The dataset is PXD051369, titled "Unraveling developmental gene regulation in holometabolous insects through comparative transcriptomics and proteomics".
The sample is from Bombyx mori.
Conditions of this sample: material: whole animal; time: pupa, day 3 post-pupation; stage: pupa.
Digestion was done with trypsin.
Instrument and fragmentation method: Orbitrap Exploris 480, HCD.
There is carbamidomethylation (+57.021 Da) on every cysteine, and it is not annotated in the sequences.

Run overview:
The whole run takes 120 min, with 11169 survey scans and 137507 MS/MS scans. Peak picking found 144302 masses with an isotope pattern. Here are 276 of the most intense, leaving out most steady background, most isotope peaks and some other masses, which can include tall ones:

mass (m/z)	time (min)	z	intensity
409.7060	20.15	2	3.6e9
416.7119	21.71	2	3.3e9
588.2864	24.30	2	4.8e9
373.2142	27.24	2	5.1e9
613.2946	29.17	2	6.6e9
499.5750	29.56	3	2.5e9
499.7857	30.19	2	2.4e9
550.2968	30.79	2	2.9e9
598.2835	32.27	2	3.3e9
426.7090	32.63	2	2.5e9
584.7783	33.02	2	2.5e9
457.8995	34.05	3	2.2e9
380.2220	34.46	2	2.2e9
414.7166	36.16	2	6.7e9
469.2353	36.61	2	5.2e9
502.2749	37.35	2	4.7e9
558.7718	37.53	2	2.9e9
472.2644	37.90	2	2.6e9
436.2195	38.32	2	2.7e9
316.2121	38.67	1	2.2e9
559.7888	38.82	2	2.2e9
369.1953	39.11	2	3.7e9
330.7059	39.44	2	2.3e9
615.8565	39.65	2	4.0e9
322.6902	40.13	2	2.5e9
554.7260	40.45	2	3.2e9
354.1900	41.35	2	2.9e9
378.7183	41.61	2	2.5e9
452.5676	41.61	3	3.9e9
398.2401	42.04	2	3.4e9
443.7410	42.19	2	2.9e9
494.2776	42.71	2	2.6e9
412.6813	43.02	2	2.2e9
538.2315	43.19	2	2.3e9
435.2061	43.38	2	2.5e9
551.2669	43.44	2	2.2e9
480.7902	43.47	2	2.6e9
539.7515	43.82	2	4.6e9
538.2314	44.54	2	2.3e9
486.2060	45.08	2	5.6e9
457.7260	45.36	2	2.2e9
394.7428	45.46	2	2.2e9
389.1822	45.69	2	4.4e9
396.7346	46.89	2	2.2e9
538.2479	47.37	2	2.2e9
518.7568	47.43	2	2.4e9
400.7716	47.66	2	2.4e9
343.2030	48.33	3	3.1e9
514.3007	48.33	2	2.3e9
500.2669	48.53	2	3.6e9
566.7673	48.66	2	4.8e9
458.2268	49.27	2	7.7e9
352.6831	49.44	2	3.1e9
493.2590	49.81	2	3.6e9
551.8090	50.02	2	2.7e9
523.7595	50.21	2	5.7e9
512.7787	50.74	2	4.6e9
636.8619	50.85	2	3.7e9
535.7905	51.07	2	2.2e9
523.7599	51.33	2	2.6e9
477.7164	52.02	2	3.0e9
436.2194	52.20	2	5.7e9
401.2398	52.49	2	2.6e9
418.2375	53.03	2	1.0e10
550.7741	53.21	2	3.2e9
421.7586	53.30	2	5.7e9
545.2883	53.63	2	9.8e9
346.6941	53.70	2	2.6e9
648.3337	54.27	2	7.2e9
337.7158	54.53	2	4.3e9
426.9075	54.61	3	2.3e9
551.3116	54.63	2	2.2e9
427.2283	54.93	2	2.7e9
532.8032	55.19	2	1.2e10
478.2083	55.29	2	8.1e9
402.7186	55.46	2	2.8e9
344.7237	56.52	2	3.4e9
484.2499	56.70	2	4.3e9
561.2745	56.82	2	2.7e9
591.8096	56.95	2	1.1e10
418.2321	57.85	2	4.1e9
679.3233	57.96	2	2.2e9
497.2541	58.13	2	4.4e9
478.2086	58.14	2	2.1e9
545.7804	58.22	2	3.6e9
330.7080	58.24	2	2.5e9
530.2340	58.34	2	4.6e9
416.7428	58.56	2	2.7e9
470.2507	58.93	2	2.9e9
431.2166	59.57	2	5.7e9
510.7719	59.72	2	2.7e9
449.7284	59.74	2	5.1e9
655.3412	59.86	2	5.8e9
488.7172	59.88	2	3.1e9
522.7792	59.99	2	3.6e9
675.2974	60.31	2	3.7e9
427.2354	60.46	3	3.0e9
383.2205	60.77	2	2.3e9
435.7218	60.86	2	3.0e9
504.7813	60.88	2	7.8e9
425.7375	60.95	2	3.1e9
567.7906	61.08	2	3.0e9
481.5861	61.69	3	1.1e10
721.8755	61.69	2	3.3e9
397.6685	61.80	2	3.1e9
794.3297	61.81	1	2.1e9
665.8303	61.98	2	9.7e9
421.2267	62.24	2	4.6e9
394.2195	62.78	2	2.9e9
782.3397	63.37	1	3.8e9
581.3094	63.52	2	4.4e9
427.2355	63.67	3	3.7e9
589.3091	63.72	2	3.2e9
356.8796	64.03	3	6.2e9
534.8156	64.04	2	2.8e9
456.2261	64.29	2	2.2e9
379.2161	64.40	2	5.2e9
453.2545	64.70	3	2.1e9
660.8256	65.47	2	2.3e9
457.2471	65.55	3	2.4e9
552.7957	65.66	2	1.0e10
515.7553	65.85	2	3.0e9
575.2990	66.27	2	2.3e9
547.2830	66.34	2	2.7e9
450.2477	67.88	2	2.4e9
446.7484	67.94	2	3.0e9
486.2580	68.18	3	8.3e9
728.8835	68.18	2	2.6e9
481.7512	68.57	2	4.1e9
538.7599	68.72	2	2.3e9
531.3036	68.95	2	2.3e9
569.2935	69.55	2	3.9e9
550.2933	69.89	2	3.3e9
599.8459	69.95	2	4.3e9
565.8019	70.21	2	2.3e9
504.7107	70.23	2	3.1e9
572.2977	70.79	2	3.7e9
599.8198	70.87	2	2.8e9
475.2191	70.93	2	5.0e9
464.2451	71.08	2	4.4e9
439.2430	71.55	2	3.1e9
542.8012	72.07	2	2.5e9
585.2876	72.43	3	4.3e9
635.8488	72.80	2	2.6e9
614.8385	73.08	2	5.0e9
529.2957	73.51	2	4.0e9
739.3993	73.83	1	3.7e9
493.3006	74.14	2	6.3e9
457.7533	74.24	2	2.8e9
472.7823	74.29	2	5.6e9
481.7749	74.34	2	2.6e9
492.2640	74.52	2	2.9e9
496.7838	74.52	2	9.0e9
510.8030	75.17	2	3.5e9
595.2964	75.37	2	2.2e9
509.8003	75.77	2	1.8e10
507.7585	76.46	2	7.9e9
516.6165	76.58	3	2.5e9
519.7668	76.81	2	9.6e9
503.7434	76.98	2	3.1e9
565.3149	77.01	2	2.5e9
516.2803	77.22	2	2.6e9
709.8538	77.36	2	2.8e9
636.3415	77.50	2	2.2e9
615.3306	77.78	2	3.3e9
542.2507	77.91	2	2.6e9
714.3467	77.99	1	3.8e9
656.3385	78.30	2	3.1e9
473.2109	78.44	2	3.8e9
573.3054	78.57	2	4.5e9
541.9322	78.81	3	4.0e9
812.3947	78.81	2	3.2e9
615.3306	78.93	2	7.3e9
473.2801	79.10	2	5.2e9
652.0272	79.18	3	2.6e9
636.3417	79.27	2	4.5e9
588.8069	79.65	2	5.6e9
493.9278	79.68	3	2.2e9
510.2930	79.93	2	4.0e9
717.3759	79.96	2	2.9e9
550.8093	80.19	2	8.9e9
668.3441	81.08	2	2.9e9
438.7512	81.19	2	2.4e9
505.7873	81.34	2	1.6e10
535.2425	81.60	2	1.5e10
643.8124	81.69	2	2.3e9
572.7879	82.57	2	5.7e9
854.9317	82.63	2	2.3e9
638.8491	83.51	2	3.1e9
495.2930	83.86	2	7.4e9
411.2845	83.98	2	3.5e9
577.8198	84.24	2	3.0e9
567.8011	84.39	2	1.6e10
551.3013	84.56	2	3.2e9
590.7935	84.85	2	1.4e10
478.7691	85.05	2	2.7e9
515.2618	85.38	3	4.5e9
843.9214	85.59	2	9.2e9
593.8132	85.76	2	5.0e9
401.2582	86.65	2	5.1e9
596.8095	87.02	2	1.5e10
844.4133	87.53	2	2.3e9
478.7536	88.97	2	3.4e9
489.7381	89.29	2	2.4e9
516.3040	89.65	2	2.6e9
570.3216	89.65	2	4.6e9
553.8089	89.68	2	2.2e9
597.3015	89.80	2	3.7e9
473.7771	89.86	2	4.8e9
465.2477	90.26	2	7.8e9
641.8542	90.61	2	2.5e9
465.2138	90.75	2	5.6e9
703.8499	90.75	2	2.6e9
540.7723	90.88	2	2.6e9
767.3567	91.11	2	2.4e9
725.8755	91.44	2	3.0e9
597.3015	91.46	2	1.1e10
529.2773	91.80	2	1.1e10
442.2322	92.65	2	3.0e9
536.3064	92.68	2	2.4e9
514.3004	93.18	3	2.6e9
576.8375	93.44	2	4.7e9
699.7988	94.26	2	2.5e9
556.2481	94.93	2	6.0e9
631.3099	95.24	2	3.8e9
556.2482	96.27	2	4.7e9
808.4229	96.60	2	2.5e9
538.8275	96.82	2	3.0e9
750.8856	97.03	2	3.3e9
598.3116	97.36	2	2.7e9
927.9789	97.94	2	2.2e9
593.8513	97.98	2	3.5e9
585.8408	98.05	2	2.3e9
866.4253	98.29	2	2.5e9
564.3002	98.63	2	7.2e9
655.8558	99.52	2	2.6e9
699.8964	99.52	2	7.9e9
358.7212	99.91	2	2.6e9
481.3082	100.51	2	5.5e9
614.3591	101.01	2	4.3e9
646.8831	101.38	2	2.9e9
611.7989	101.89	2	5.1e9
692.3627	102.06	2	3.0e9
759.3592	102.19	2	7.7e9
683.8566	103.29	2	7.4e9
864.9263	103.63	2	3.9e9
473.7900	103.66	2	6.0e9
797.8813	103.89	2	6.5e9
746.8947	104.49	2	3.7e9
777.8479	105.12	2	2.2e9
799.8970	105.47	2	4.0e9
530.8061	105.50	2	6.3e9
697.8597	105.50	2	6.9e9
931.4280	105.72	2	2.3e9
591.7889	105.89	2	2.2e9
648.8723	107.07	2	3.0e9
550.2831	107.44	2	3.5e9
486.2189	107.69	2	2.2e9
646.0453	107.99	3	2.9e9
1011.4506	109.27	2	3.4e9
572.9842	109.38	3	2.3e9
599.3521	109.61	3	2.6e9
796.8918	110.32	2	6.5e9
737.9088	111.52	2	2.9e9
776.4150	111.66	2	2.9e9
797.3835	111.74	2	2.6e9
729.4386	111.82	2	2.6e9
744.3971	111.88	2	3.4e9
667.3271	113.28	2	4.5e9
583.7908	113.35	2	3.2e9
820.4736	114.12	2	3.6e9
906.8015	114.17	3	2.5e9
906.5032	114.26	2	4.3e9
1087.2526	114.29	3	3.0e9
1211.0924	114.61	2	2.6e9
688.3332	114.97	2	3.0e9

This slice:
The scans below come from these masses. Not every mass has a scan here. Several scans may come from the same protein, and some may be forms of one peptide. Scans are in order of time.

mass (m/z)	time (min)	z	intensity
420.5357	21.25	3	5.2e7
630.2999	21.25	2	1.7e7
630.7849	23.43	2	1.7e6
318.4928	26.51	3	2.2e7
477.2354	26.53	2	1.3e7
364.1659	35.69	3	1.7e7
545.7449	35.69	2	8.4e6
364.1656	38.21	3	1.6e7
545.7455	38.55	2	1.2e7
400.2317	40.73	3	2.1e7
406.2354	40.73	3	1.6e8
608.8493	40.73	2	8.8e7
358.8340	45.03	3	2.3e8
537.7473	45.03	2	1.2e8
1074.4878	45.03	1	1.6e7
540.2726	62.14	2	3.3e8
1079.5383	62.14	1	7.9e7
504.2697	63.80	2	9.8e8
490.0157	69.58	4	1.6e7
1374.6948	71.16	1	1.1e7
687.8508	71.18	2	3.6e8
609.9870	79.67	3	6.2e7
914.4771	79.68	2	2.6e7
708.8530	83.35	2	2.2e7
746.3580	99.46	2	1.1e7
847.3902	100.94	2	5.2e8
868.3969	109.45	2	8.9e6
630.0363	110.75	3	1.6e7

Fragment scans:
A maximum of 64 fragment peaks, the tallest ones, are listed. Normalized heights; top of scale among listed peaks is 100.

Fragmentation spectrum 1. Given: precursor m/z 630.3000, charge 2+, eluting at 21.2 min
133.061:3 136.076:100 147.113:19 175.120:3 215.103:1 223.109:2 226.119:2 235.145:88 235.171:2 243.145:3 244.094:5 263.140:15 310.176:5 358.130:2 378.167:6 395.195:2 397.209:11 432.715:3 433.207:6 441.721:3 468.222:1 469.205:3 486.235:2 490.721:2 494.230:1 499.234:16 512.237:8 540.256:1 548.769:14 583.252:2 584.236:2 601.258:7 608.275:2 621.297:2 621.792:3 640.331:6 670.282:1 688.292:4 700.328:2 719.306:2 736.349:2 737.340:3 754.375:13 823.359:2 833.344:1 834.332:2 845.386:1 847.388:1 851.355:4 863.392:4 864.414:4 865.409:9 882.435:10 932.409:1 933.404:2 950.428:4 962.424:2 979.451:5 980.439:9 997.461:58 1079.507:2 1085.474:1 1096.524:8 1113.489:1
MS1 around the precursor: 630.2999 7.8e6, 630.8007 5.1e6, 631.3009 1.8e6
Suggested sequence: YVDQNKDSYK (0.99)
From: Peptidase M20 dimerisation domain-containing protein (A0A8R2APB7)
Ion assignments:
- 136.076: imm Y
- 147.113: y1
- 215.103: int VD
- 235.145: a2
- 243.145: int NK
- 244.094: int DQ
- 263.140: b2
- 310.176: y2
- 378.167: b3
- 397.209: y3
- 432.715: y7-H2O²⁺
- 433.207: y7-NH3²⁺
- 441.721: y7²⁺
- 486.235: int DQNK
- 490.721: y8-NH3²⁺
- 494.230: y4-H2O
- 499.234: y8²⁺
- 512.237: y4
- 540.256: y9-NH3²⁺
- 548.769: y9²⁺
- 621.297: prec-H2O²⁺
- 621.792: prec-NH3²⁺
- 640.331: y5
- 754.375: y6
- 845.386: b7-H2O
- 863.392: b7
- 865.409: y7-NH3
- 882.435: y7
- 932.409: b8-H2O
- 933.404: b8-NH3
- 950.428: b8
- 979.451: y8-H2O
- 980.439: y8-NH3
- 997.461: y8
- 1079.507: y9-NH3
- 1096.524: y9
- 1113.489: b9

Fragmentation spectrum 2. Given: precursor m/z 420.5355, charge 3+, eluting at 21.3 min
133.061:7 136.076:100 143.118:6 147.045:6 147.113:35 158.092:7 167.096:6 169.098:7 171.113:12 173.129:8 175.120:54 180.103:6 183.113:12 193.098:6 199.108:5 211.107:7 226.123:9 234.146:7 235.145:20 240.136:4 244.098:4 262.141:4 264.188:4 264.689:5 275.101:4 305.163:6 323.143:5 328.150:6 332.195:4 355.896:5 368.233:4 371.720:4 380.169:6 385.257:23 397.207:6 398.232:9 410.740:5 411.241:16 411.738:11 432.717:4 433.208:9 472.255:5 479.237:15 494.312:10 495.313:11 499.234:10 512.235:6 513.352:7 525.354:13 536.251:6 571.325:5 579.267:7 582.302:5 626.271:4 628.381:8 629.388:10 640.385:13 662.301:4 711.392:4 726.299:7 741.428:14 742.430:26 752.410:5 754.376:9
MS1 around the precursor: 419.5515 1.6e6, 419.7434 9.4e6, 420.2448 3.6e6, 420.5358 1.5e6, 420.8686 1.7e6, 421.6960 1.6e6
Same neutral mass as scan 1, at another charge and at about the same time. Recurring here: that scan's y1, y3, y4, y6 and y8²⁺.
Suggested sequence: YVDQNKDSYK (0.98)
From: Peptidase M20 dimerisation domain-containing protein (A0A8R2APB7)
Ion assignments:
- 136.076: imm Y
- 147.113: y1
- 199.108: y3²⁺
- 235.145: a2
- 397.207: y3
- 432.717: y7-H2O²⁺
- 433.208: y7-NH3²⁺
- 499.234: y8²⁺
- 512.235: y4
- 754.376: y6

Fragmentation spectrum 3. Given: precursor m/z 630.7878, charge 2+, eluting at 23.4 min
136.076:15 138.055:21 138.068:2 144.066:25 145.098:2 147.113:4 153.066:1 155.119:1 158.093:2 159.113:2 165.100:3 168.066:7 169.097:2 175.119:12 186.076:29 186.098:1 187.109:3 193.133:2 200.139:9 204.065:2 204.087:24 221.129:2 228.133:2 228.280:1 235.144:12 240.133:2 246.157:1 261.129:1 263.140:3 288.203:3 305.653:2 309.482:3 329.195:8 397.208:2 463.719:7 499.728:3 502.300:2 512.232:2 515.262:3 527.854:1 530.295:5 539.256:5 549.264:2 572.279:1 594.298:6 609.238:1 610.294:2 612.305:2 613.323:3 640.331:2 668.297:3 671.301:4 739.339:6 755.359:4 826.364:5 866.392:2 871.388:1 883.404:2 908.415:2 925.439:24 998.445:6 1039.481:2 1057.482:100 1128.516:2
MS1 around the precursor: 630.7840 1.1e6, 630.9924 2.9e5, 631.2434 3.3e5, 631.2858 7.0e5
Compared with scan 1, the neutral mass is about 0.98 Da heavier. Recurring here: scan 1's b2, y1, y3, y4 and y5. Shifted by that mass, divided by the ion's charge: that scan's y6 to 755.359, y8 to 998.445, y8²⁺ to 499.728, y9²⁺ to 549.264.
Suggested sequence: YVDQN(deam)KDSYK (0.90)
From: Peptidase M20 dimerisation domain-containing protein (A0A8R2APB7)
Ion assignments:
- 136.076: imm Y
- 147.113: y1
- 235.144: a2
- 263.140: b2
- 397.208: y3
- 499.728: y8²⁺
- 512.232: y4
- 549.264: y9²⁺
- 640.331: y5
- 755.359: y6
- 866.392: y7-NH3
- 998.445: y8

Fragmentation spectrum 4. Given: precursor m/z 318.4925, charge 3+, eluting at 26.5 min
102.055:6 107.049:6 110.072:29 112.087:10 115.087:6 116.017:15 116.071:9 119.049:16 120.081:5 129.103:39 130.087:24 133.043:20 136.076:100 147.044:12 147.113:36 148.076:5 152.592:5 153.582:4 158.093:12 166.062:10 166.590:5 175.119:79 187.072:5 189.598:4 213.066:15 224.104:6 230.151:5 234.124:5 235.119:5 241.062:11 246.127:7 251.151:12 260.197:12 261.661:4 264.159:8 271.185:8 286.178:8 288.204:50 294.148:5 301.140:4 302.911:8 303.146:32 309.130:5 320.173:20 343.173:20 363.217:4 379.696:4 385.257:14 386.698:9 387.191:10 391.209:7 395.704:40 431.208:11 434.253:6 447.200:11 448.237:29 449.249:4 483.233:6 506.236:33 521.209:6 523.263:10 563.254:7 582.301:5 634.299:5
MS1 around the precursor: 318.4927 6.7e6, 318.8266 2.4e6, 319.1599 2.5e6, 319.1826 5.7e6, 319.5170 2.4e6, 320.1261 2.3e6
Suggested sequence: YRADCIR (0.99)
From: Peptidase M20 dimerisation domain-containing protein (A0A8R2APB7)
Ion assignments:
- 112.087: imm R-NH3
- 133.043: imm C(cam)
- 136.076: imm Y
- 158.093: y1-NH3
- 175.119: y1
- 187.072: int AD
- 288.204: y2
- 303.146: b2-NH3
- 320.173: b2
- 343.173: int RAD
- 363.217: a3
- 386.698: y6-H2O²⁺
- 387.191: y6-NH3²⁺
- 391.209: b3
- 395.704: y6²⁺
- 431.208: y3-NH3
- 448.237: y3
- 506.236: b4
- 634.299: y5

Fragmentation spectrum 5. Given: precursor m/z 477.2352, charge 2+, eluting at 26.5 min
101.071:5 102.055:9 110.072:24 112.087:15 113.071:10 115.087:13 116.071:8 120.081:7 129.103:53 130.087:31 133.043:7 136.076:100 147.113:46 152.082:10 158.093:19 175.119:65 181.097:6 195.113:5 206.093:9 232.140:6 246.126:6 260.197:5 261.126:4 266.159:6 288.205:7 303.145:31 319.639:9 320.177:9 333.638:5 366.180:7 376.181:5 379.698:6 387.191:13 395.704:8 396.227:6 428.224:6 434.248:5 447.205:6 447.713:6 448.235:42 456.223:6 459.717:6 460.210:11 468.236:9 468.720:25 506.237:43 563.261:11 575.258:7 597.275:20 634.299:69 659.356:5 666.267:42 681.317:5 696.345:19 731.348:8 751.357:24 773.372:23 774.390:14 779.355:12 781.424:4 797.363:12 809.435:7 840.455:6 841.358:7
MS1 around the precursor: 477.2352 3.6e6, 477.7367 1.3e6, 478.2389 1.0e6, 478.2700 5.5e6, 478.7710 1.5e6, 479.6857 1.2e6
Same neutral mass as scan 4, at another charge and at about the same time. Recurring here: that scan's b4, y1, y2, y3, y5 and y6²⁺.
Suggested sequence: YRADCIR (0.99)
From: Peptidase M20 dimerisation domain-containing protein (A0A8R2APB7)
Ion assignments:
- 112.087: imm R-NH3
- 133.043: imm C(cam)
- 136.076: imm Y
- 158.093: y1-NH3
- 175.119: y1
- 288.205: y2
- 303.145: b2-NH3
- 333.638: b5²⁺
- 387.191: y6-NH3²⁺
- 395.704: y6²⁺
- 448.235: y3
- 468.236: prec-H2O²⁺
- 468.720: prec-NH3²⁺
- 506.237: b4
- 563.261: y4
- 634.299: y5
- 666.267: b5
- 751.357: a6
- 773.372: y6-NH3
- 779.355: b6

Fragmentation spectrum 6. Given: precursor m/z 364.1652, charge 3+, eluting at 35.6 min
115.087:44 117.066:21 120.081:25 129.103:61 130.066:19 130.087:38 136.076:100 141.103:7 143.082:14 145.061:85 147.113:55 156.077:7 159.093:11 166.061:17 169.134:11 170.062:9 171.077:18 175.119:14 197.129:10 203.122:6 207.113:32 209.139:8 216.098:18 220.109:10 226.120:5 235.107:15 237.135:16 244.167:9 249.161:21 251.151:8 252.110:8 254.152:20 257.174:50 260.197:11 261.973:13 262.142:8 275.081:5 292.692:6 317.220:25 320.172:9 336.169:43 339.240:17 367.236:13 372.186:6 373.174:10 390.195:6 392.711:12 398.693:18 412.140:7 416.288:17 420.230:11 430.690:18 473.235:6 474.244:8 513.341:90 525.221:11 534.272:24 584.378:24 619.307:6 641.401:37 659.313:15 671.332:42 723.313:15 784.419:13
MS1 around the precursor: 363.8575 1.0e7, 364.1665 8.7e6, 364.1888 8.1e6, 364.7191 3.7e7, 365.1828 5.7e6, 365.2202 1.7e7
Suggested sequence: MVHWM(ox)QDK (0.90)
From: Peptidase M20 dimerisation domain-containing protein (A0A8R2APB7)
Ion assignments:
- 129.103: y1-H2O
- 130.087: y1-NH3
- 147.113: y1
- 159.093: imm W
- 203.122: a2
- 262.142: y2
- 372.186: y3-H2O
- 373.174: y3-NH3
- 390.195: y3
- 398.693: y6-CH4SO²⁺
- 430.690: y6²⁺
- 473.235: y4-CH4SO
- 659.313: y5-CH4SO
- 723.313: y5
Likely co-fragmented peptide: SGAPVGIK [z=2] - b2 145.061, b3 216.098, y2 260.197, y3 317.220, y4 416.288, y5 513.341, y6 584.378, y7 641.401

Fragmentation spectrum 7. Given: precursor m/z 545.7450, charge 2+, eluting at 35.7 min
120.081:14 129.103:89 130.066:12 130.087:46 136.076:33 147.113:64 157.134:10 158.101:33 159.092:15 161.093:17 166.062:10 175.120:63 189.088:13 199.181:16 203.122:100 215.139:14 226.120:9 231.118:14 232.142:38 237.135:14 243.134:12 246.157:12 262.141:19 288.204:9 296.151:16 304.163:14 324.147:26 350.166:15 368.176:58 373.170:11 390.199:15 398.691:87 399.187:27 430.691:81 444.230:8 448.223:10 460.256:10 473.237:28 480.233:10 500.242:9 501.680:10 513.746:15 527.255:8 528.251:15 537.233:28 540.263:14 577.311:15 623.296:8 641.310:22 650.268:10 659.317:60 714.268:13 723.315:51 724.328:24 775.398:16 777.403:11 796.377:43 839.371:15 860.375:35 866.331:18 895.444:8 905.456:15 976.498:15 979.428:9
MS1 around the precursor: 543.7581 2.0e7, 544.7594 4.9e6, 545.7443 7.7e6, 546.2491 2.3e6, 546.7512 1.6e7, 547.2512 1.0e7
The same neutral mass as scan 6, at another charge and at about the same time. The peaks in common include that scan's y1, y2, y3, y5 and y6²⁺.
Suggested sequence: MVHWM(ox)QDK (0.99)
From: Peptidase M20 dimerisation domain-containing protein (A0A8R2APB7)
Ion assignments:
- 129.103: y1-H2O
- 130.087: y1-NH3
- 147.113: y1
- 159.092: imm W
- 203.122: a2
- 231.118: b2
- 262.141: y2
- 350.166: b3-H2O
- 368.176: b3
- 373.170: y3-NH3
- 390.199: y3
- 398.691: y6-CH4SO²⁺
- 430.691: y6²⁺
- 473.237: y4-CH4SO
- 513.746: prec-CH4SO²⁺
- 537.233: y4
- 659.317: y5-CH4SO
- 723.315: y5
- 796.377: y6-CH4SO
- 860.375: y6
- 895.444: y7-CH4SO

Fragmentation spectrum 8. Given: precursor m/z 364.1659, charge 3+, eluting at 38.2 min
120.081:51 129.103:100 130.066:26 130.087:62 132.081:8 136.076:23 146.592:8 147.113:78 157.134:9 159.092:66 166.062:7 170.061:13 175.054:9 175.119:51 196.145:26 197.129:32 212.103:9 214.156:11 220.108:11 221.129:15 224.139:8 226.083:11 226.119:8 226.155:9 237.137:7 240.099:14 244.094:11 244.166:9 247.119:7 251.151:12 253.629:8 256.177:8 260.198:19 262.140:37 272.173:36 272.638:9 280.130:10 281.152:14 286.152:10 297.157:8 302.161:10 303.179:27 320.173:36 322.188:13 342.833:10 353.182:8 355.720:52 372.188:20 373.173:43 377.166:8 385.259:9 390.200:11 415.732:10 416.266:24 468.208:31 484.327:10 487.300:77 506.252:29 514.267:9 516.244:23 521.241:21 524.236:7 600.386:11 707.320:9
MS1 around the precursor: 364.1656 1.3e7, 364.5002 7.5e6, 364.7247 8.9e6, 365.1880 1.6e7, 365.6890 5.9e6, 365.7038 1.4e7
Same neutral mass as scan 7, in a different charge state, but 2 min later. A modification may sit on another residue here, which would move the fragments between the two sites. Shared peaks include that scan's y1, y2 and y3.
Suggested sequence: M(ox)VHWMQDK (0.98)
From: Peptidase M20 dimerisation domain-containing protein (A0A8R2APB7)
Ion assignments:
- 129.103: y1-H2O
- 130.087: y1-NH3
- 147.113: y1
- 159.092: imm W
- 262.140: y2
- 320.173: b3-CH4SO
- 342.833: prec-CH4SO³⁺
- 372.188: y3-H2O
- 373.173: y3-NH3
- 390.200: y3
- 506.252: b4-CH4SO
- 521.241: y4
- 707.320: y5

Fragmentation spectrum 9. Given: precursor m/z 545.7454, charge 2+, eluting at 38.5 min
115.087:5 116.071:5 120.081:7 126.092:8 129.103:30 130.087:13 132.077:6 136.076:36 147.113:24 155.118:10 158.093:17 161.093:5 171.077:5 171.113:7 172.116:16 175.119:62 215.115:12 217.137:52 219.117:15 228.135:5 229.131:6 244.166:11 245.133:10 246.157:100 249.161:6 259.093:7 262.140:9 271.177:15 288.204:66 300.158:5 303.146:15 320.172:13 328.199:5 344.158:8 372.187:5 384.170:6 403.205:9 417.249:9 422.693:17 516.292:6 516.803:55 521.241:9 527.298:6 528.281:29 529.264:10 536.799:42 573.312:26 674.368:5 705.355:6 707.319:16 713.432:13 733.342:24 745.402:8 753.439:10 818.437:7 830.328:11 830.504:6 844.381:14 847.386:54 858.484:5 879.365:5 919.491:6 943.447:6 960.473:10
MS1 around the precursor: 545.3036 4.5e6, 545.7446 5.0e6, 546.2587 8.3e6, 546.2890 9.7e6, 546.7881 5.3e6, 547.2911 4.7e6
Same neutral mass as scan 8, in a different charge state and at about the same time. Recurring here: that scan's y1, y2, y4 and y5.
Suggested sequence: M(ox)VHWMQDK (0.90)
From: Peptidase M20 dimerisation domain-containing protein (A0A8R2APB7)
Ion assignments:
- 129.103: y1-H2O
- 130.087: y1-NH3
- 147.113: y1
- 219.117: a2
- 262.140: y2
- 320.172: b3-CH4SO
- 372.187: y3-H2O
- 384.170: b3
- 422.693: y6²⁺
- 521.241: y4
- 707.319: y5
- 844.381: y6
- 943.447: y7

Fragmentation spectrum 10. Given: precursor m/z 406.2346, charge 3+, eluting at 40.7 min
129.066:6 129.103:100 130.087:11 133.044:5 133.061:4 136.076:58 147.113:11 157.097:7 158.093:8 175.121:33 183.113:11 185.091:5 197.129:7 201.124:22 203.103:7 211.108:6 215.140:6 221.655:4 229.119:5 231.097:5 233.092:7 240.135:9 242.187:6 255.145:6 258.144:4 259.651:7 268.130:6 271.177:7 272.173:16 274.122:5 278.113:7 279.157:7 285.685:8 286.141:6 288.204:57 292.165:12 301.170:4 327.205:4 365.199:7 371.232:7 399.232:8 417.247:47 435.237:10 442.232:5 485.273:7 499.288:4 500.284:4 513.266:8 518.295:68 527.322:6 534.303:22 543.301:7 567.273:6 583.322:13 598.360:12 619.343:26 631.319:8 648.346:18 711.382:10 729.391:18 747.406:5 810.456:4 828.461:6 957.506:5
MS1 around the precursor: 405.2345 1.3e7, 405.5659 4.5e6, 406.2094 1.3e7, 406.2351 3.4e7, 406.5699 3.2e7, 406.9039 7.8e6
Suggested sequence: LKEVGATTELR (0.99)
From: Peptidase M20 dimerisation domain-containing protein (A0A8R2APB7)
Ion assignments:
- 129.066: int GA
- 129.103: int VG-CO
- 157.097: int VG
- 158.093: y1-NH3
- 175.121: y1
- 185.091: int TT-H2O
- 201.124: int EV-CO
- 203.103: int TT
- 211.108: int EV-H2O
- 229.119: int EV
- 231.097: int TE
- 240.135: int KE-H2O
- 242.187: b2
- 258.144: int KE
- 259.651: y4²⁺
- 268.130: int EVG-H2O
- 271.177: y2-NH3
- 286.141: int EVG
- 288.204: y2
- 301.170: y5-H2O²⁺
- 365.199: y7-H2O²⁺
- 371.232: b3
- 399.232: y3-H2O
- 417.247: y3
- 500.284: y4-H2O
- 518.295: y4
- 527.322: b5
- 543.301: y10-H2O²⁺
- 598.360: b6
- 619.343: y5
- 729.391: y7-H2O
- 747.406: y7
- 828.461: y8-H2O
- 957.506: y9-H2O

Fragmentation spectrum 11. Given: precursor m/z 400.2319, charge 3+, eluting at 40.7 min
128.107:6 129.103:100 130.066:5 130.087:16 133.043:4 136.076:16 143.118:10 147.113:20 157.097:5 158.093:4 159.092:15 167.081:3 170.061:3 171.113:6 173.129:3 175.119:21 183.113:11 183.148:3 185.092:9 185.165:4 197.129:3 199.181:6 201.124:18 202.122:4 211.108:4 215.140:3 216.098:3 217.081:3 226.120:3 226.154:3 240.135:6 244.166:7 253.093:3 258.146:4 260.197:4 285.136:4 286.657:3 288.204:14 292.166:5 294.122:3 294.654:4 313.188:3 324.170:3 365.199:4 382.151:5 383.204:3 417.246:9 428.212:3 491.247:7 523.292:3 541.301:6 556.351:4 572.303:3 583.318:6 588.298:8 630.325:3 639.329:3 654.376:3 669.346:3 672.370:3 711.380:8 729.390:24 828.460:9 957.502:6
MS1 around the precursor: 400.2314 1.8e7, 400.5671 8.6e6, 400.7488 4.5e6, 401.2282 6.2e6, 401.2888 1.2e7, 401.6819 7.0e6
Suggested sequence: LKEVGAT(-h2o)TELR (0.45); or LKEVGATT(-h2o)ELR (0.45)
From: Peptidase M20 dimerisation domain-containing protein (A0A8R2APB7)
Ion assignments for the first candidate:
- 158.093: y1-NH3
- 175.119: y1
- 288.204: y2
- 292.166: y5-H2O²⁺
- 365.199: y7²⁺
- 417.246: y3
- 583.318: y5-H2O
- 672.370: y6
- 711.380: y7-H2O
- 729.390: y7
- 828.460: y8
- 957.502: y9

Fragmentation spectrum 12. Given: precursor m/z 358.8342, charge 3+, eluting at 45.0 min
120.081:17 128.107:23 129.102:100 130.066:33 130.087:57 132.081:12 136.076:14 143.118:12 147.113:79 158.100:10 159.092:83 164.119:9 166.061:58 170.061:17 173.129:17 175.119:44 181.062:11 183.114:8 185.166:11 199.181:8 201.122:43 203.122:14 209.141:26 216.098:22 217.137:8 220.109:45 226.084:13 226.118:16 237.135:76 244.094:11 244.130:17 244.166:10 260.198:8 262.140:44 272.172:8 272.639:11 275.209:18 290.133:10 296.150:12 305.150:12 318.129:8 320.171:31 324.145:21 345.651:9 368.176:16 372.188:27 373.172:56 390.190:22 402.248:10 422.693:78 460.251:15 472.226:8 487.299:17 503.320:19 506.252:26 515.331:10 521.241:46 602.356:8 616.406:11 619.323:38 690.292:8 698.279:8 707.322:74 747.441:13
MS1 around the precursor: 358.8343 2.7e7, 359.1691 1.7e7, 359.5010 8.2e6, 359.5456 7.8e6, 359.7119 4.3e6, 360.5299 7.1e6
Compared with scan 6, this peptide measures about 15.99 Da lighter. The peaks in common include that scan's y1 and y2. Shifted by that mass, divided by the ion's charge: that scan's y5 to 707.322, y6²⁺ to 422.693.
Suggested sequence: MVHWMQDK (0.99)
From: Peptidase M20 dimerisation domain-containing protein (A0A8R2APB7)
Ion assignments:
- 129.102: y1-H2O
- 130.087: y1-NH3
- 147.113: y1
- 159.092: imm W
- 203.122: a2
- 244.130: y2-H2O
- 262.140: y2
- 345.651: y5-NH3²⁺
- 368.176: b3
- 372.188: y3-H2O
- 373.172: y3-NH3
- 422.693: y6²⁺
- 472.226: y7²⁺
- 521.241: y4
- 690.292: y5-NH3
- 707.322: y5

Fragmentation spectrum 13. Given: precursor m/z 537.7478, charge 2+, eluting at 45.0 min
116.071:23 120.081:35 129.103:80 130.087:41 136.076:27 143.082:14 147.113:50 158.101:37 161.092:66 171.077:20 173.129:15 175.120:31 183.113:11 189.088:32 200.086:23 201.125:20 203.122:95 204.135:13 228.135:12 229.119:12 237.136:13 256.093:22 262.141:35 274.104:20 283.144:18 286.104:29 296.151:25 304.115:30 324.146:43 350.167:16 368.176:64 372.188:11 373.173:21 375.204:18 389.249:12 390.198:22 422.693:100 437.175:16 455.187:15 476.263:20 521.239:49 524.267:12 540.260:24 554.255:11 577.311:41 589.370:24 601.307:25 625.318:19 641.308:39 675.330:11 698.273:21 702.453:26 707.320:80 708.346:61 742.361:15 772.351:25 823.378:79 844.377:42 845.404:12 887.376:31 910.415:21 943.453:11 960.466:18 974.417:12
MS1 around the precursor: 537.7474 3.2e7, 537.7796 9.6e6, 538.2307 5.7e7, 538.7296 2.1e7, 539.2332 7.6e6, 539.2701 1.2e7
Same neutral mass as scan 12, in a different charge state and at about the same time. Shared peaks include scan 12's b3, y1, y2, y4, y5 and y6²⁺.
Suggested sequence: MVHWMQDK (0.99)
From: Peptidase M20 dimerisation domain-containing protein (A0A8R2APB7)
Ion assignments:
- 129.103: y1-H2O
- 130.087: y1-NH3
- 147.113: y1
- 203.122: a2
- 262.141: y2
- 350.167: b3-H2O
- 368.176: b3
- 372.188: y3-H2O
- 373.173: y3-NH3
- 390.198: y3
- 422.693: y6²⁺
- 455.187: int HWM
- 521.239: y4
- 554.255: b4
- 707.320: y5
- 844.377: y6
- 943.453: y7
Likely co-fragmented peptide: TSDMTFM(ox)AR [z=2] - y1 175.120, b2 189.088, b3 304.115, y4 540.260, y5 641.308, y6 772.351, y7 887.376

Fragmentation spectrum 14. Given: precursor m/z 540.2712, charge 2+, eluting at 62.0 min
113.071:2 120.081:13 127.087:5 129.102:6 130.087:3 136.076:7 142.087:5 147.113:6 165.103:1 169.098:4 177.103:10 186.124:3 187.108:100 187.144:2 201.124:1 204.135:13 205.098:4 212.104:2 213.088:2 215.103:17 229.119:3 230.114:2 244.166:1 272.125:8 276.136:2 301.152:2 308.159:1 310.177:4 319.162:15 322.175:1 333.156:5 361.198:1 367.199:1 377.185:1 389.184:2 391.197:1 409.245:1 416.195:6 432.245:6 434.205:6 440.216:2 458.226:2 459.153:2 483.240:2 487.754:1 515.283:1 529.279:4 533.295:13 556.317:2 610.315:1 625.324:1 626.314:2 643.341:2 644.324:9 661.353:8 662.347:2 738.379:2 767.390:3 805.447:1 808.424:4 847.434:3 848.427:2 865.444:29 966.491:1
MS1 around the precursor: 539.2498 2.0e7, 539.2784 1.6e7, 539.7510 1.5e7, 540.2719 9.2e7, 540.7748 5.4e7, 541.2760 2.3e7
Suggested sequence: DVGFQTIDGK (0.99)
From: Peptidase M20 dimerisation domain-containing protein (A0A8R2APB7)
Ion assignments:
- 120.081: imm F
- 129.102: y1-H2O
- 130.087: y1-NH3
- 147.113: y1
- 177.103: int GF-CO
- 186.124: y2-H2O
- 187.108: a2
- 201.124: int ID-CO
- 204.135: y2
- 205.098: int GF
- 212.104: int QT-H2O
- 215.103: b2
- 229.119: int ID
- 230.114: int QT
- 272.125: b3
- 276.136: int FQ
- 301.152: y3-H2O
- 319.162: y3
- 322.175: y6-H2O²⁺
- 333.156: int GFQ
- 377.185: int FQT
- 432.245: y4
- 434.205: int GFQT
- 458.226: int QTID
- 515.283: y5-H2O
- 533.295: y5
- 643.341: y6-H2O
- 644.324: y6-NH3
- 661.353: y6
- 808.424: y7
- 847.434: y8-H2O
- 865.444: y8

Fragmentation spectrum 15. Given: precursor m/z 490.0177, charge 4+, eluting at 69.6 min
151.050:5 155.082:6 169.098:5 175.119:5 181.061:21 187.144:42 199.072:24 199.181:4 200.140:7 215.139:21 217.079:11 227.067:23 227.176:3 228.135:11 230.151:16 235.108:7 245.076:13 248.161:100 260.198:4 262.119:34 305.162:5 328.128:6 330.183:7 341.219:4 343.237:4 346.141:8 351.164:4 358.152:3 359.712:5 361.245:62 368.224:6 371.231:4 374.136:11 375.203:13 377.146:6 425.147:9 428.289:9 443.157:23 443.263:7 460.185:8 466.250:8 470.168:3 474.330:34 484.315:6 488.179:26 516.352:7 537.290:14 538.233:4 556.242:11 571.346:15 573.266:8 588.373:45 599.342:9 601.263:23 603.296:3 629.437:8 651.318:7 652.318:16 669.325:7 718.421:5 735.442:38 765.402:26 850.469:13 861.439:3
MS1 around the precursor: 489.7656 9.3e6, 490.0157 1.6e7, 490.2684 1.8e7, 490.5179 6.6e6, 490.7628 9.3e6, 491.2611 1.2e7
Suggested sequence: unassigned

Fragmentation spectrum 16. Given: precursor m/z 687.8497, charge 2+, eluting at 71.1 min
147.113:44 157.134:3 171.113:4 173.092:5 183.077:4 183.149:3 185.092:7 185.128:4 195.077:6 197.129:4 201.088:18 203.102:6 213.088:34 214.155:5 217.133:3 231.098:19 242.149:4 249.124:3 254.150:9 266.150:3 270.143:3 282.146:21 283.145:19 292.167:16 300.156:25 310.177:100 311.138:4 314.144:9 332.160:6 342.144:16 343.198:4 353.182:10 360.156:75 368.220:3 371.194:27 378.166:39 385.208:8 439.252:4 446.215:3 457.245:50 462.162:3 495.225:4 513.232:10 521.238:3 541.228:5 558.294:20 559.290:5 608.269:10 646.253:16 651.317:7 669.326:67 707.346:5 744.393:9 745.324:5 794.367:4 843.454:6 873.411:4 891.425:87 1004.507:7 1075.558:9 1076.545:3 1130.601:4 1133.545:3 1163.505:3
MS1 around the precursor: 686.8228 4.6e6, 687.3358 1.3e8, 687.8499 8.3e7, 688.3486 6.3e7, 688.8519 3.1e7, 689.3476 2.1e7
Suggested sequence: EAVAIPSVSCDVK (0.99)
From: Peptidase M20 dimerisation domain-containing protein (A0A8R2APB7)
Ion assignments:
- 147.113: y1
- 173.092: a2
- 183.077: b2-H2O
- 201.088: b2
- 242.149: int AVA
- 282.146: b3-H2O
- 300.156: b3
- 343.198: y3-H2O
- 353.182: b4-H2O
- 371.194: b4
- 446.215: y8²⁺
- 462.162: int VSCD
- 521.238: y4
- 608.269: y5
- 646.253: int PSVSCD
- 707.346: y6
- 794.367: y7
- 873.411: y8-H2O
- 891.425: y8
- 1004.507: y9
- 1075.558: y10
Likely co-fragmented peptide: FPSTVVGPNDTIK [z=2] - b3 332.160, y7 744.393, y8 843.454, y11 1130.601

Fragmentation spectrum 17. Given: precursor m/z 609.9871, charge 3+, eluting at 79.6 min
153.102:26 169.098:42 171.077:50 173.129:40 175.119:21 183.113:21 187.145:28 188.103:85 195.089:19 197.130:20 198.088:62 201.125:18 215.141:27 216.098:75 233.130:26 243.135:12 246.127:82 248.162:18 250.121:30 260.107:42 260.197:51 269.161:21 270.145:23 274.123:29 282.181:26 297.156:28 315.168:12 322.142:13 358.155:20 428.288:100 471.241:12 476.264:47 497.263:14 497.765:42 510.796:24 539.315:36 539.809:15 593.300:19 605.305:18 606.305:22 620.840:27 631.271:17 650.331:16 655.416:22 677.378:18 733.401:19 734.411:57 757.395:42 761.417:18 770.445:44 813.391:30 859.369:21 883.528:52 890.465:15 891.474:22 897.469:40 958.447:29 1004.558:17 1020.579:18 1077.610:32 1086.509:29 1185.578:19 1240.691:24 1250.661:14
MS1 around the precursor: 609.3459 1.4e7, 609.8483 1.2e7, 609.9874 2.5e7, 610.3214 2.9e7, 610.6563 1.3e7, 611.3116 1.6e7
Suggested sequence: NTVCIYGHLDVQPALK (0.99)
From: Peptidase M20 dimerisation domain-containing protein (A0A8R2APB7)
Ion assignments:
- 188.103: a2
- 198.088: b2-H2O
- 216.098: b2
- 260.197: y2
- 282.181: int PAL
- 297.156: b3-H2O
- 315.168: b3
- 358.155: int YGH
- 428.288: y4
- 510.796: y9²⁺
- 539.315: y10²⁺
- 620.840: y11²⁺
- 655.416: y6
- 677.378: y12²⁺
- 757.395: y13²⁺
- 770.445: y7
- 883.528: y8
- 1020.579: y9
- 1077.610: y10

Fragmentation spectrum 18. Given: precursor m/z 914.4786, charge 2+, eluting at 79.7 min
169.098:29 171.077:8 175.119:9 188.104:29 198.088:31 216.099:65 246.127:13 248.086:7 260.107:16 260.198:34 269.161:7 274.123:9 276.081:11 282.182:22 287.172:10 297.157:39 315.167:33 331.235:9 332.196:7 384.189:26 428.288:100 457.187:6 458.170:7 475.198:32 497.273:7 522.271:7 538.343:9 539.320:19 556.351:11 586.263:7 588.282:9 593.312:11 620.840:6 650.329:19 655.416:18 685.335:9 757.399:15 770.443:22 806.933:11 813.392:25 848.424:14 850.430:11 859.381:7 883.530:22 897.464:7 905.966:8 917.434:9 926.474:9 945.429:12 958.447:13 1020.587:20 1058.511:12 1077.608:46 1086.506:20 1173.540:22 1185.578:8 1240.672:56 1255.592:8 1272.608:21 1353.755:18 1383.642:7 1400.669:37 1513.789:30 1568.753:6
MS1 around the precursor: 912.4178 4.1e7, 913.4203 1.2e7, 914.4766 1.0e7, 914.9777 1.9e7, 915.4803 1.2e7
The same neutral mass as scan 17, in a different charge state and at about the same time. Shared peaks include that scan's y4, y6, y7, y8, y9, y10, y11²⁺ and y13²⁺.
Suggested sequence: NTVCIYGHLDVQPALK (0.99)
From: Peptidase M20 dimerisation domain-containing protein (A0A8R2APB7)
Ion assignments:
- 169.098: int PA
- 188.104: a2
- 198.088: b2-H2O
- 216.099: b2
- 246.127: int CI-CO
- 260.107: int VC
- 260.198: y2
- 274.123: int CI
- 282.182: int PAL
- 287.172: a3
- 297.157: b3-H2O
- 315.167: b3
- 331.235: y3
- 428.288: y4
- 457.187: b4-H2O
- 458.170: b4-NH3
- 475.198: b4
- 539.320: y5-NH3
- 556.351: y5
- 588.282: b5
- 620.840: y11²⁺
- 655.416: y6
- 757.399: y13²⁺
- 770.443: y7
- 806.933: y14²⁺
- 883.530: y8
- 905.966: prec-NH3²⁺
- 917.434: a8
- 945.429: b8
- 1020.587: y9
- 1058.511: b9
- 1077.608: y10
- 1173.540: b10
- 1240.672: y11
- 1255.592: b11-NH3
- 1272.608: b11
- 1353.755: y12
- 1383.642: b12-NH3
- 1400.669: b12
- 1513.789: y13
- 1568.753: b14

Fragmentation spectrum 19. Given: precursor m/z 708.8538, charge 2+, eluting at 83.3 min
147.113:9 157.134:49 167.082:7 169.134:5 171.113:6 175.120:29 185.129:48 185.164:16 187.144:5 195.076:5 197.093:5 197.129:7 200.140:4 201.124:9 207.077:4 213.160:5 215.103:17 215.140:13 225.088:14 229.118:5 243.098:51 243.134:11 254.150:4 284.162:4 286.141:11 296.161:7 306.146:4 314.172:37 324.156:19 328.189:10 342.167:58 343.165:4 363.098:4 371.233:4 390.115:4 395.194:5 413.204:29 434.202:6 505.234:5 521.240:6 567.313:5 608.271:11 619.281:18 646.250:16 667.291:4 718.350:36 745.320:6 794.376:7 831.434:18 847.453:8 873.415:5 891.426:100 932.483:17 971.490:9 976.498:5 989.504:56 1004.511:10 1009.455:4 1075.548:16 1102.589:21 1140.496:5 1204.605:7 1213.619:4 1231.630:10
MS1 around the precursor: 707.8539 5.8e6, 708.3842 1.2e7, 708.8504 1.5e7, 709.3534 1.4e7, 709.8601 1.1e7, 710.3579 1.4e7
Relative to scan 16, this peptide measures about 42.01 Da heavier. Recurring here: scan 16's y1, y4, y5, y7, y8, y9 and y10. Moved by the same mass: that scan's b2 to 243.098, b3 to 342.167, b4 to 413.204.
Suggested sequence: (ac)-EAVAIPSVSCDVK (0.80)
From: Peptidase M20 dimerisation domain-containing protein (A0A8R2APB7), if the peptide is right
Ion assignments:
- 147.113: y1
- 157.134: int AI-CO
- 171.113: int AV
- 185.129: int AI
- 215.103: a2
- 225.088: b2-H2O
- 243.098: b2
- 284.162: int PSV
- 314.172: a3
- 324.156: b3-H2O
- 342.167: b3
- 363.098: int SCD
- 395.194: b4-H2O
- 413.204: b4
- 521.240: y4
- 608.271: y5
- 646.250: int PSVSCD
- 794.376: y7
- 873.415: y8-H2O
- 891.426: y8
- 1004.511: y9
- 1075.548: y10

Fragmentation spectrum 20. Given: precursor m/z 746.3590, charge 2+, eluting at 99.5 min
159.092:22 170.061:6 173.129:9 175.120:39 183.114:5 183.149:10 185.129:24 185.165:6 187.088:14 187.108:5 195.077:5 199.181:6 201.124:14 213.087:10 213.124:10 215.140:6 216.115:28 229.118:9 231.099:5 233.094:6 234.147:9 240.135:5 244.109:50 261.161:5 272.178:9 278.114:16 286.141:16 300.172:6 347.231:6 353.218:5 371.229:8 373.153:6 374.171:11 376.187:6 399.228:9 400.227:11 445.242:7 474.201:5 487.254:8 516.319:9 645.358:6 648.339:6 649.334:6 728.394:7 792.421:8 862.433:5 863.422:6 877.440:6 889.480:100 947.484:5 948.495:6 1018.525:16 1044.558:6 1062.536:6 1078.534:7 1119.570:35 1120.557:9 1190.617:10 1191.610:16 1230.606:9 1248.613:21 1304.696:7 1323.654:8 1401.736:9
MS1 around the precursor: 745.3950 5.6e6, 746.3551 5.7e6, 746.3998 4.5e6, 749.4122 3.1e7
Suggested sequence: GWETEPFELVER (0.99)
From: Peptidase M20 dimerisation domain-containing protein (A0A8R2APB7)
Ion assignments:
- 159.092: imm W
- 175.120: y1
- 201.124: int VE-CO
- 213.087: int ET-H2O
- 216.115: a2
- 229.118: int VE
- 231.099: int ET
- 244.109: b2
- 373.153: b3
- 374.171: int EPF
- 445.242: y7²⁺
- 474.201: b4
- 487.254: int PFEL
- 516.319: y4
- 645.358: y5
- 792.421: y6
- 889.480: y7
- 1018.525: y8
- 1119.570: y9
- 1230.606: y10-H2O
- 1248.613: y10

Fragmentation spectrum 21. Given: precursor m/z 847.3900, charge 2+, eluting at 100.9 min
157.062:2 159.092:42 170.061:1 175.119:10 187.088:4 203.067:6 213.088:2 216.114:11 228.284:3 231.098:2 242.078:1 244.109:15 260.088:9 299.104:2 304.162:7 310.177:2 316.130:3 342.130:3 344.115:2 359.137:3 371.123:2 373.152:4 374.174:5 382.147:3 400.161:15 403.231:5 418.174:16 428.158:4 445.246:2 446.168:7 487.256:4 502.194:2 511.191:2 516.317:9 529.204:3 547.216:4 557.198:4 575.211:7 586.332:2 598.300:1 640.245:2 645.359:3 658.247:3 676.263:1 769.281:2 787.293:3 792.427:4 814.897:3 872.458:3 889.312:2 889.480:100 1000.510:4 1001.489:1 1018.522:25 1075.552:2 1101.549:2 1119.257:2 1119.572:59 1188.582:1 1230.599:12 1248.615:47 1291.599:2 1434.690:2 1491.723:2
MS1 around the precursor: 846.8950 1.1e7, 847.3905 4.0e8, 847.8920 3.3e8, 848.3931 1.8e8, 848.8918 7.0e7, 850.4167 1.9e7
Compared with scan 20, the neutral mass is about 202.06 Da heavier. The peaks in common include that scan's y4, y5, y6, y7, y7²⁺, y8, y9 and y10. Moved by the same mass: scan 20's b2 to 446.168 (b4 here), b3 to 575.211 (b5 here), b4 to 676.263 (b6 here).
Suggested sequence: SDGWETEPFELVER (0.99)
From: Peptidase M20 dimerisation domain-containing protein (A0A8R2APB7)
Ion assignments:
- 159.092: imm W
- 175.119: y1
- 203.067: b2
- 213.088: int ET-H2O
- 216.114: int GW-CO
- 231.098: int ET
- 242.078: b3-H2O
- 244.109: int GW
- 260.088: b3
- 304.162: y2
- 316.130: int WE
- 359.137: int DGW
- 373.152: int GWE
- 374.174: int EPF
- 403.231: y3
- 418.174: a4
- 428.158: b4-H2O
- 445.246: y7²⁺
- 446.168: b4
- 487.256: int PFEL
- 516.317: y4
- 547.216: a5
- 557.198: b5-H2O
- 575.211: b5
- 645.359: y5
- 658.247: b6-H2O
- 676.263: b6
- 787.293: b7-H2O
- 792.427: y6
- 872.458: y7-NH3
- 889.480: y7
- 1000.510: y8-H2O
- 1001.489: y8-NH3
- 1018.522: y8
- 1119.572: y9
- 1230.599: y10-H2O
- 1248.615: y10
- 1434.690: y11
- 1491.723: y12

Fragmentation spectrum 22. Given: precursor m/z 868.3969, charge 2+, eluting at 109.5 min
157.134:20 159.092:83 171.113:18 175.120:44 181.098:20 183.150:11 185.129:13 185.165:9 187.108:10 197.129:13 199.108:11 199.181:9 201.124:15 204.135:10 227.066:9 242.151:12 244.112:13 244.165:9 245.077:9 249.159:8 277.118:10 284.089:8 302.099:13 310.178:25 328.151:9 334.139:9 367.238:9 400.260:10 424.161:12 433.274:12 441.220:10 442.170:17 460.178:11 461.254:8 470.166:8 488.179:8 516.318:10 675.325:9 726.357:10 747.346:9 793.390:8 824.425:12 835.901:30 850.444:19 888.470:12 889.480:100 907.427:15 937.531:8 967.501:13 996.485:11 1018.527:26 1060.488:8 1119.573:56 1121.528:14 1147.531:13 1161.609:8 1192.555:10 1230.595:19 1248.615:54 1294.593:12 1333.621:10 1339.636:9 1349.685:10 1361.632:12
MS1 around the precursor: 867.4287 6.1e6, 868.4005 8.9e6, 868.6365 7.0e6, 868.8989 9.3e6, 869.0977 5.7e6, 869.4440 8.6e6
Compared with scan 21, the neutral mass is about 42.01 Da heavier. Shared peaks include scan 21's y1, y4, y7, y8, y9 and y10. Shifted by that mass: that scan's b2 to 245.077, b3 to 302.099, b4 to 488.179.
Suggested sequence: (ac)-SDGWETEPFELVER (0.75)
From: Peptidase M20 dimerisation domain-containing protein (A0A8R2APB7), if the peptide is right
Ion assignments:
- 159.092: imm W
- 175.120: y1
- 227.066: b2-H2O
- 245.077: b2
- 277.118: int FE
- 284.089: b3-H2O
- 302.099: b3
- 328.151: int TEP
- 470.166: b4-H2O
- 488.179: b4
- 516.318: y4
- 889.480: y7
- 1018.527: y8
- 1119.573: y9
- 1230.595: y10-H2O
- 1248.615: y10

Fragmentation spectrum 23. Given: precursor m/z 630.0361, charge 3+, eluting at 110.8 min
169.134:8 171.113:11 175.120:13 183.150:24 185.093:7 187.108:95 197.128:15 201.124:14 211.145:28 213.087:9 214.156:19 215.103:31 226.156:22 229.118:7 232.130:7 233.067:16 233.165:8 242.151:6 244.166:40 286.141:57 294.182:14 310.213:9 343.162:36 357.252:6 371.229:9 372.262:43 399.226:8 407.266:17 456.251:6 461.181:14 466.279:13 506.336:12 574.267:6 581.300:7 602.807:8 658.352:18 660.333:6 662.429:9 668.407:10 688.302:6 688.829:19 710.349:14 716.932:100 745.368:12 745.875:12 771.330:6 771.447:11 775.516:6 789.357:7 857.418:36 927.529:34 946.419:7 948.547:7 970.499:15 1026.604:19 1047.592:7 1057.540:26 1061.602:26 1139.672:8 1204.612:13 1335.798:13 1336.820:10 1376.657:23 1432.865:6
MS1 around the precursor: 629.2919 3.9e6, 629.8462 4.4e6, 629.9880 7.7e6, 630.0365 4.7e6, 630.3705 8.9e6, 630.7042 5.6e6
Suggested sequence: DVQLPPVLVGVLGNDPKK (0.95)
From: Peptidase M20 dimerisation domain-containing protein (A0A8R2APB7)
Ion assignments:
- 187.108: a2
- 215.103: b2
- 294.182: int PPV
- 310.213: int PVL
- 343.162: b3
- 372.262: y3
- 407.266: int LPPV
- 456.251: b4
- 506.336: int PPVLV
- 658.352: y6
- 668.407: y13²⁺
- 716.932: y14²⁺
- 771.447: y7
- 927.529: y9
- 1026.604: y10
- 1139.672: y11
- 1335.798: y13
- 1432.865: y14
Likely co-fragmented peptide: IGDLLGDFSLFEDKYR [z=3] - b2 171.113, y1 175.120, b3 286.141, b4 399.226, y3 466.279, y5 710.349, y6 857.418, y7 970.499, y8 1057.540, y11 1376.657

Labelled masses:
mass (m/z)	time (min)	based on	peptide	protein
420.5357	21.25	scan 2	YVDQNKDSYK	Peptidase M20 dimerisation domain-containing protein (A0A8R2APB7)
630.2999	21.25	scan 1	YVDQNKDSYK	Peptidase M20 dimerisation domain-containing protein (A0A8R2APB7)
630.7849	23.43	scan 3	YVDQN(deam)KDSYK	Peptidase M20 dimerisation domain-containing protein (A0A8R2APB7)
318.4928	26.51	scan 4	YRADCIR	Peptidase M20 dimerisation domain-containing protein (A0A8R2APB7)
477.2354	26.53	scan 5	YRADCIR	Peptidase M20 dimerisation domain-containing protein (A0A8R2APB7)
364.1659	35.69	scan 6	MVHWM(ox)QDK	Peptidase M20 dimerisation domain-containing protein (A0A8R2APB7)
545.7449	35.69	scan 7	MVHWM(ox)QDK	Peptidase M20 dimerisation domain-containing protein (A0A8R2APB7)
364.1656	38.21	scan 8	M(ox)VHWMQDK	Peptidase M20 dimerisation domain-containing protein (A0A8R2APB7)
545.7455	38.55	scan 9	M(ox)VHWMQDK	Peptidase M20 dimerisation domain-containing protein (A0A8R2APB7)
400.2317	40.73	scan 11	LKEVGAT(-h2o)TELR (site uncertain)	Peptidase M20 dimerisation domain-containing protein (A0A8R2APB7)
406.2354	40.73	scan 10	LKEVGATTELR	Peptidase M20 dimerisation domain-containing protein (A0A8R2APB7)
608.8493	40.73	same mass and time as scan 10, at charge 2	LKEVGATTELR	Peptidase M20 dimerisation domain-containing protein (A0A8R2APB7)
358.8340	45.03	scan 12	MVHWMQDK	Peptidase M20 dimerisation domain-containing protein (A0A8R2APB7)
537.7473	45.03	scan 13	MVHWMQDK	Peptidase M20 dimerisation domain-containing protein (A0A8R2APB7)
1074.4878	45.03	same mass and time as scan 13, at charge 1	MVHWMQDK	Peptidase M20 dimerisation domain-containing protein (A0A8R2APB7)
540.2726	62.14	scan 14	DVGFQTIDGK	Peptidase M20 dimerisation domain-containing protein (A0A8R2APB7)
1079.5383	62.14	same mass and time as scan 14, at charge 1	DVGFQTIDGK	Peptidase M20 dimerisation domain-containing protein (A0A8R2APB7)
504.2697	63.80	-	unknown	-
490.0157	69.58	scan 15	unknown	-
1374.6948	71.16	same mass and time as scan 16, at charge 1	EAVAIPSVSCDVK	Peptidase M20 dimerisation domain-containing protein (A0A8R2APB7)
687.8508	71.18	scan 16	EAVAIPSVSCDVK	Peptidase M20 dimerisation domain-containing protein (A0A8R2APB7)
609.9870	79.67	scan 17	NTVCIYGHLDVQPALK	Peptidase M20 dimerisation domain-containing protein (A0A8R2APB7)
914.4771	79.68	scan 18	NTVCIYGHLDVQPALK	Peptidase M20 dimerisation domain-containing protein (A0A8R2APB7)
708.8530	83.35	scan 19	(ac)-EAVAIPSVSCDVK (uncertain)	Peptidase M20 dimerisation domain-containing protein (A0A8R2APB7), if the peptide is right
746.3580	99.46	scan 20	GWETEPFELVER	Peptidase M20 dimerisation domain-containing protein (A0A8R2APB7)
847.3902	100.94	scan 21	SDGWETEPFELVER	Peptidase M20 dimerisation domain-containing protein (A0A8R2APB7)
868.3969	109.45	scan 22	(ac)-SDGWETEPFELVER (uncertain)	Peptidase M20 dimerisation domain-containing protein (A0A8R2APB7), if the peptide is right
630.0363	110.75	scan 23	DVQLPPVLVGVLGNDPKK	Peptidase M20 dimerisation domain-containing protein (A0A8R2APB7)

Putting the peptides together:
- Scans 1, 2, 3, 4, 5, 6, 7, 8, 9, 10, 11, 12, 13, 14, 16, 17, 18, 20, 21 and 23: 10 peptides of Peptidase M20 dimerisation domain-containing protein (A0A8R2APB7). These scans cover residues 60-69 and 74-170 of its 526 residues. Scans 19 and 22 may belong here too.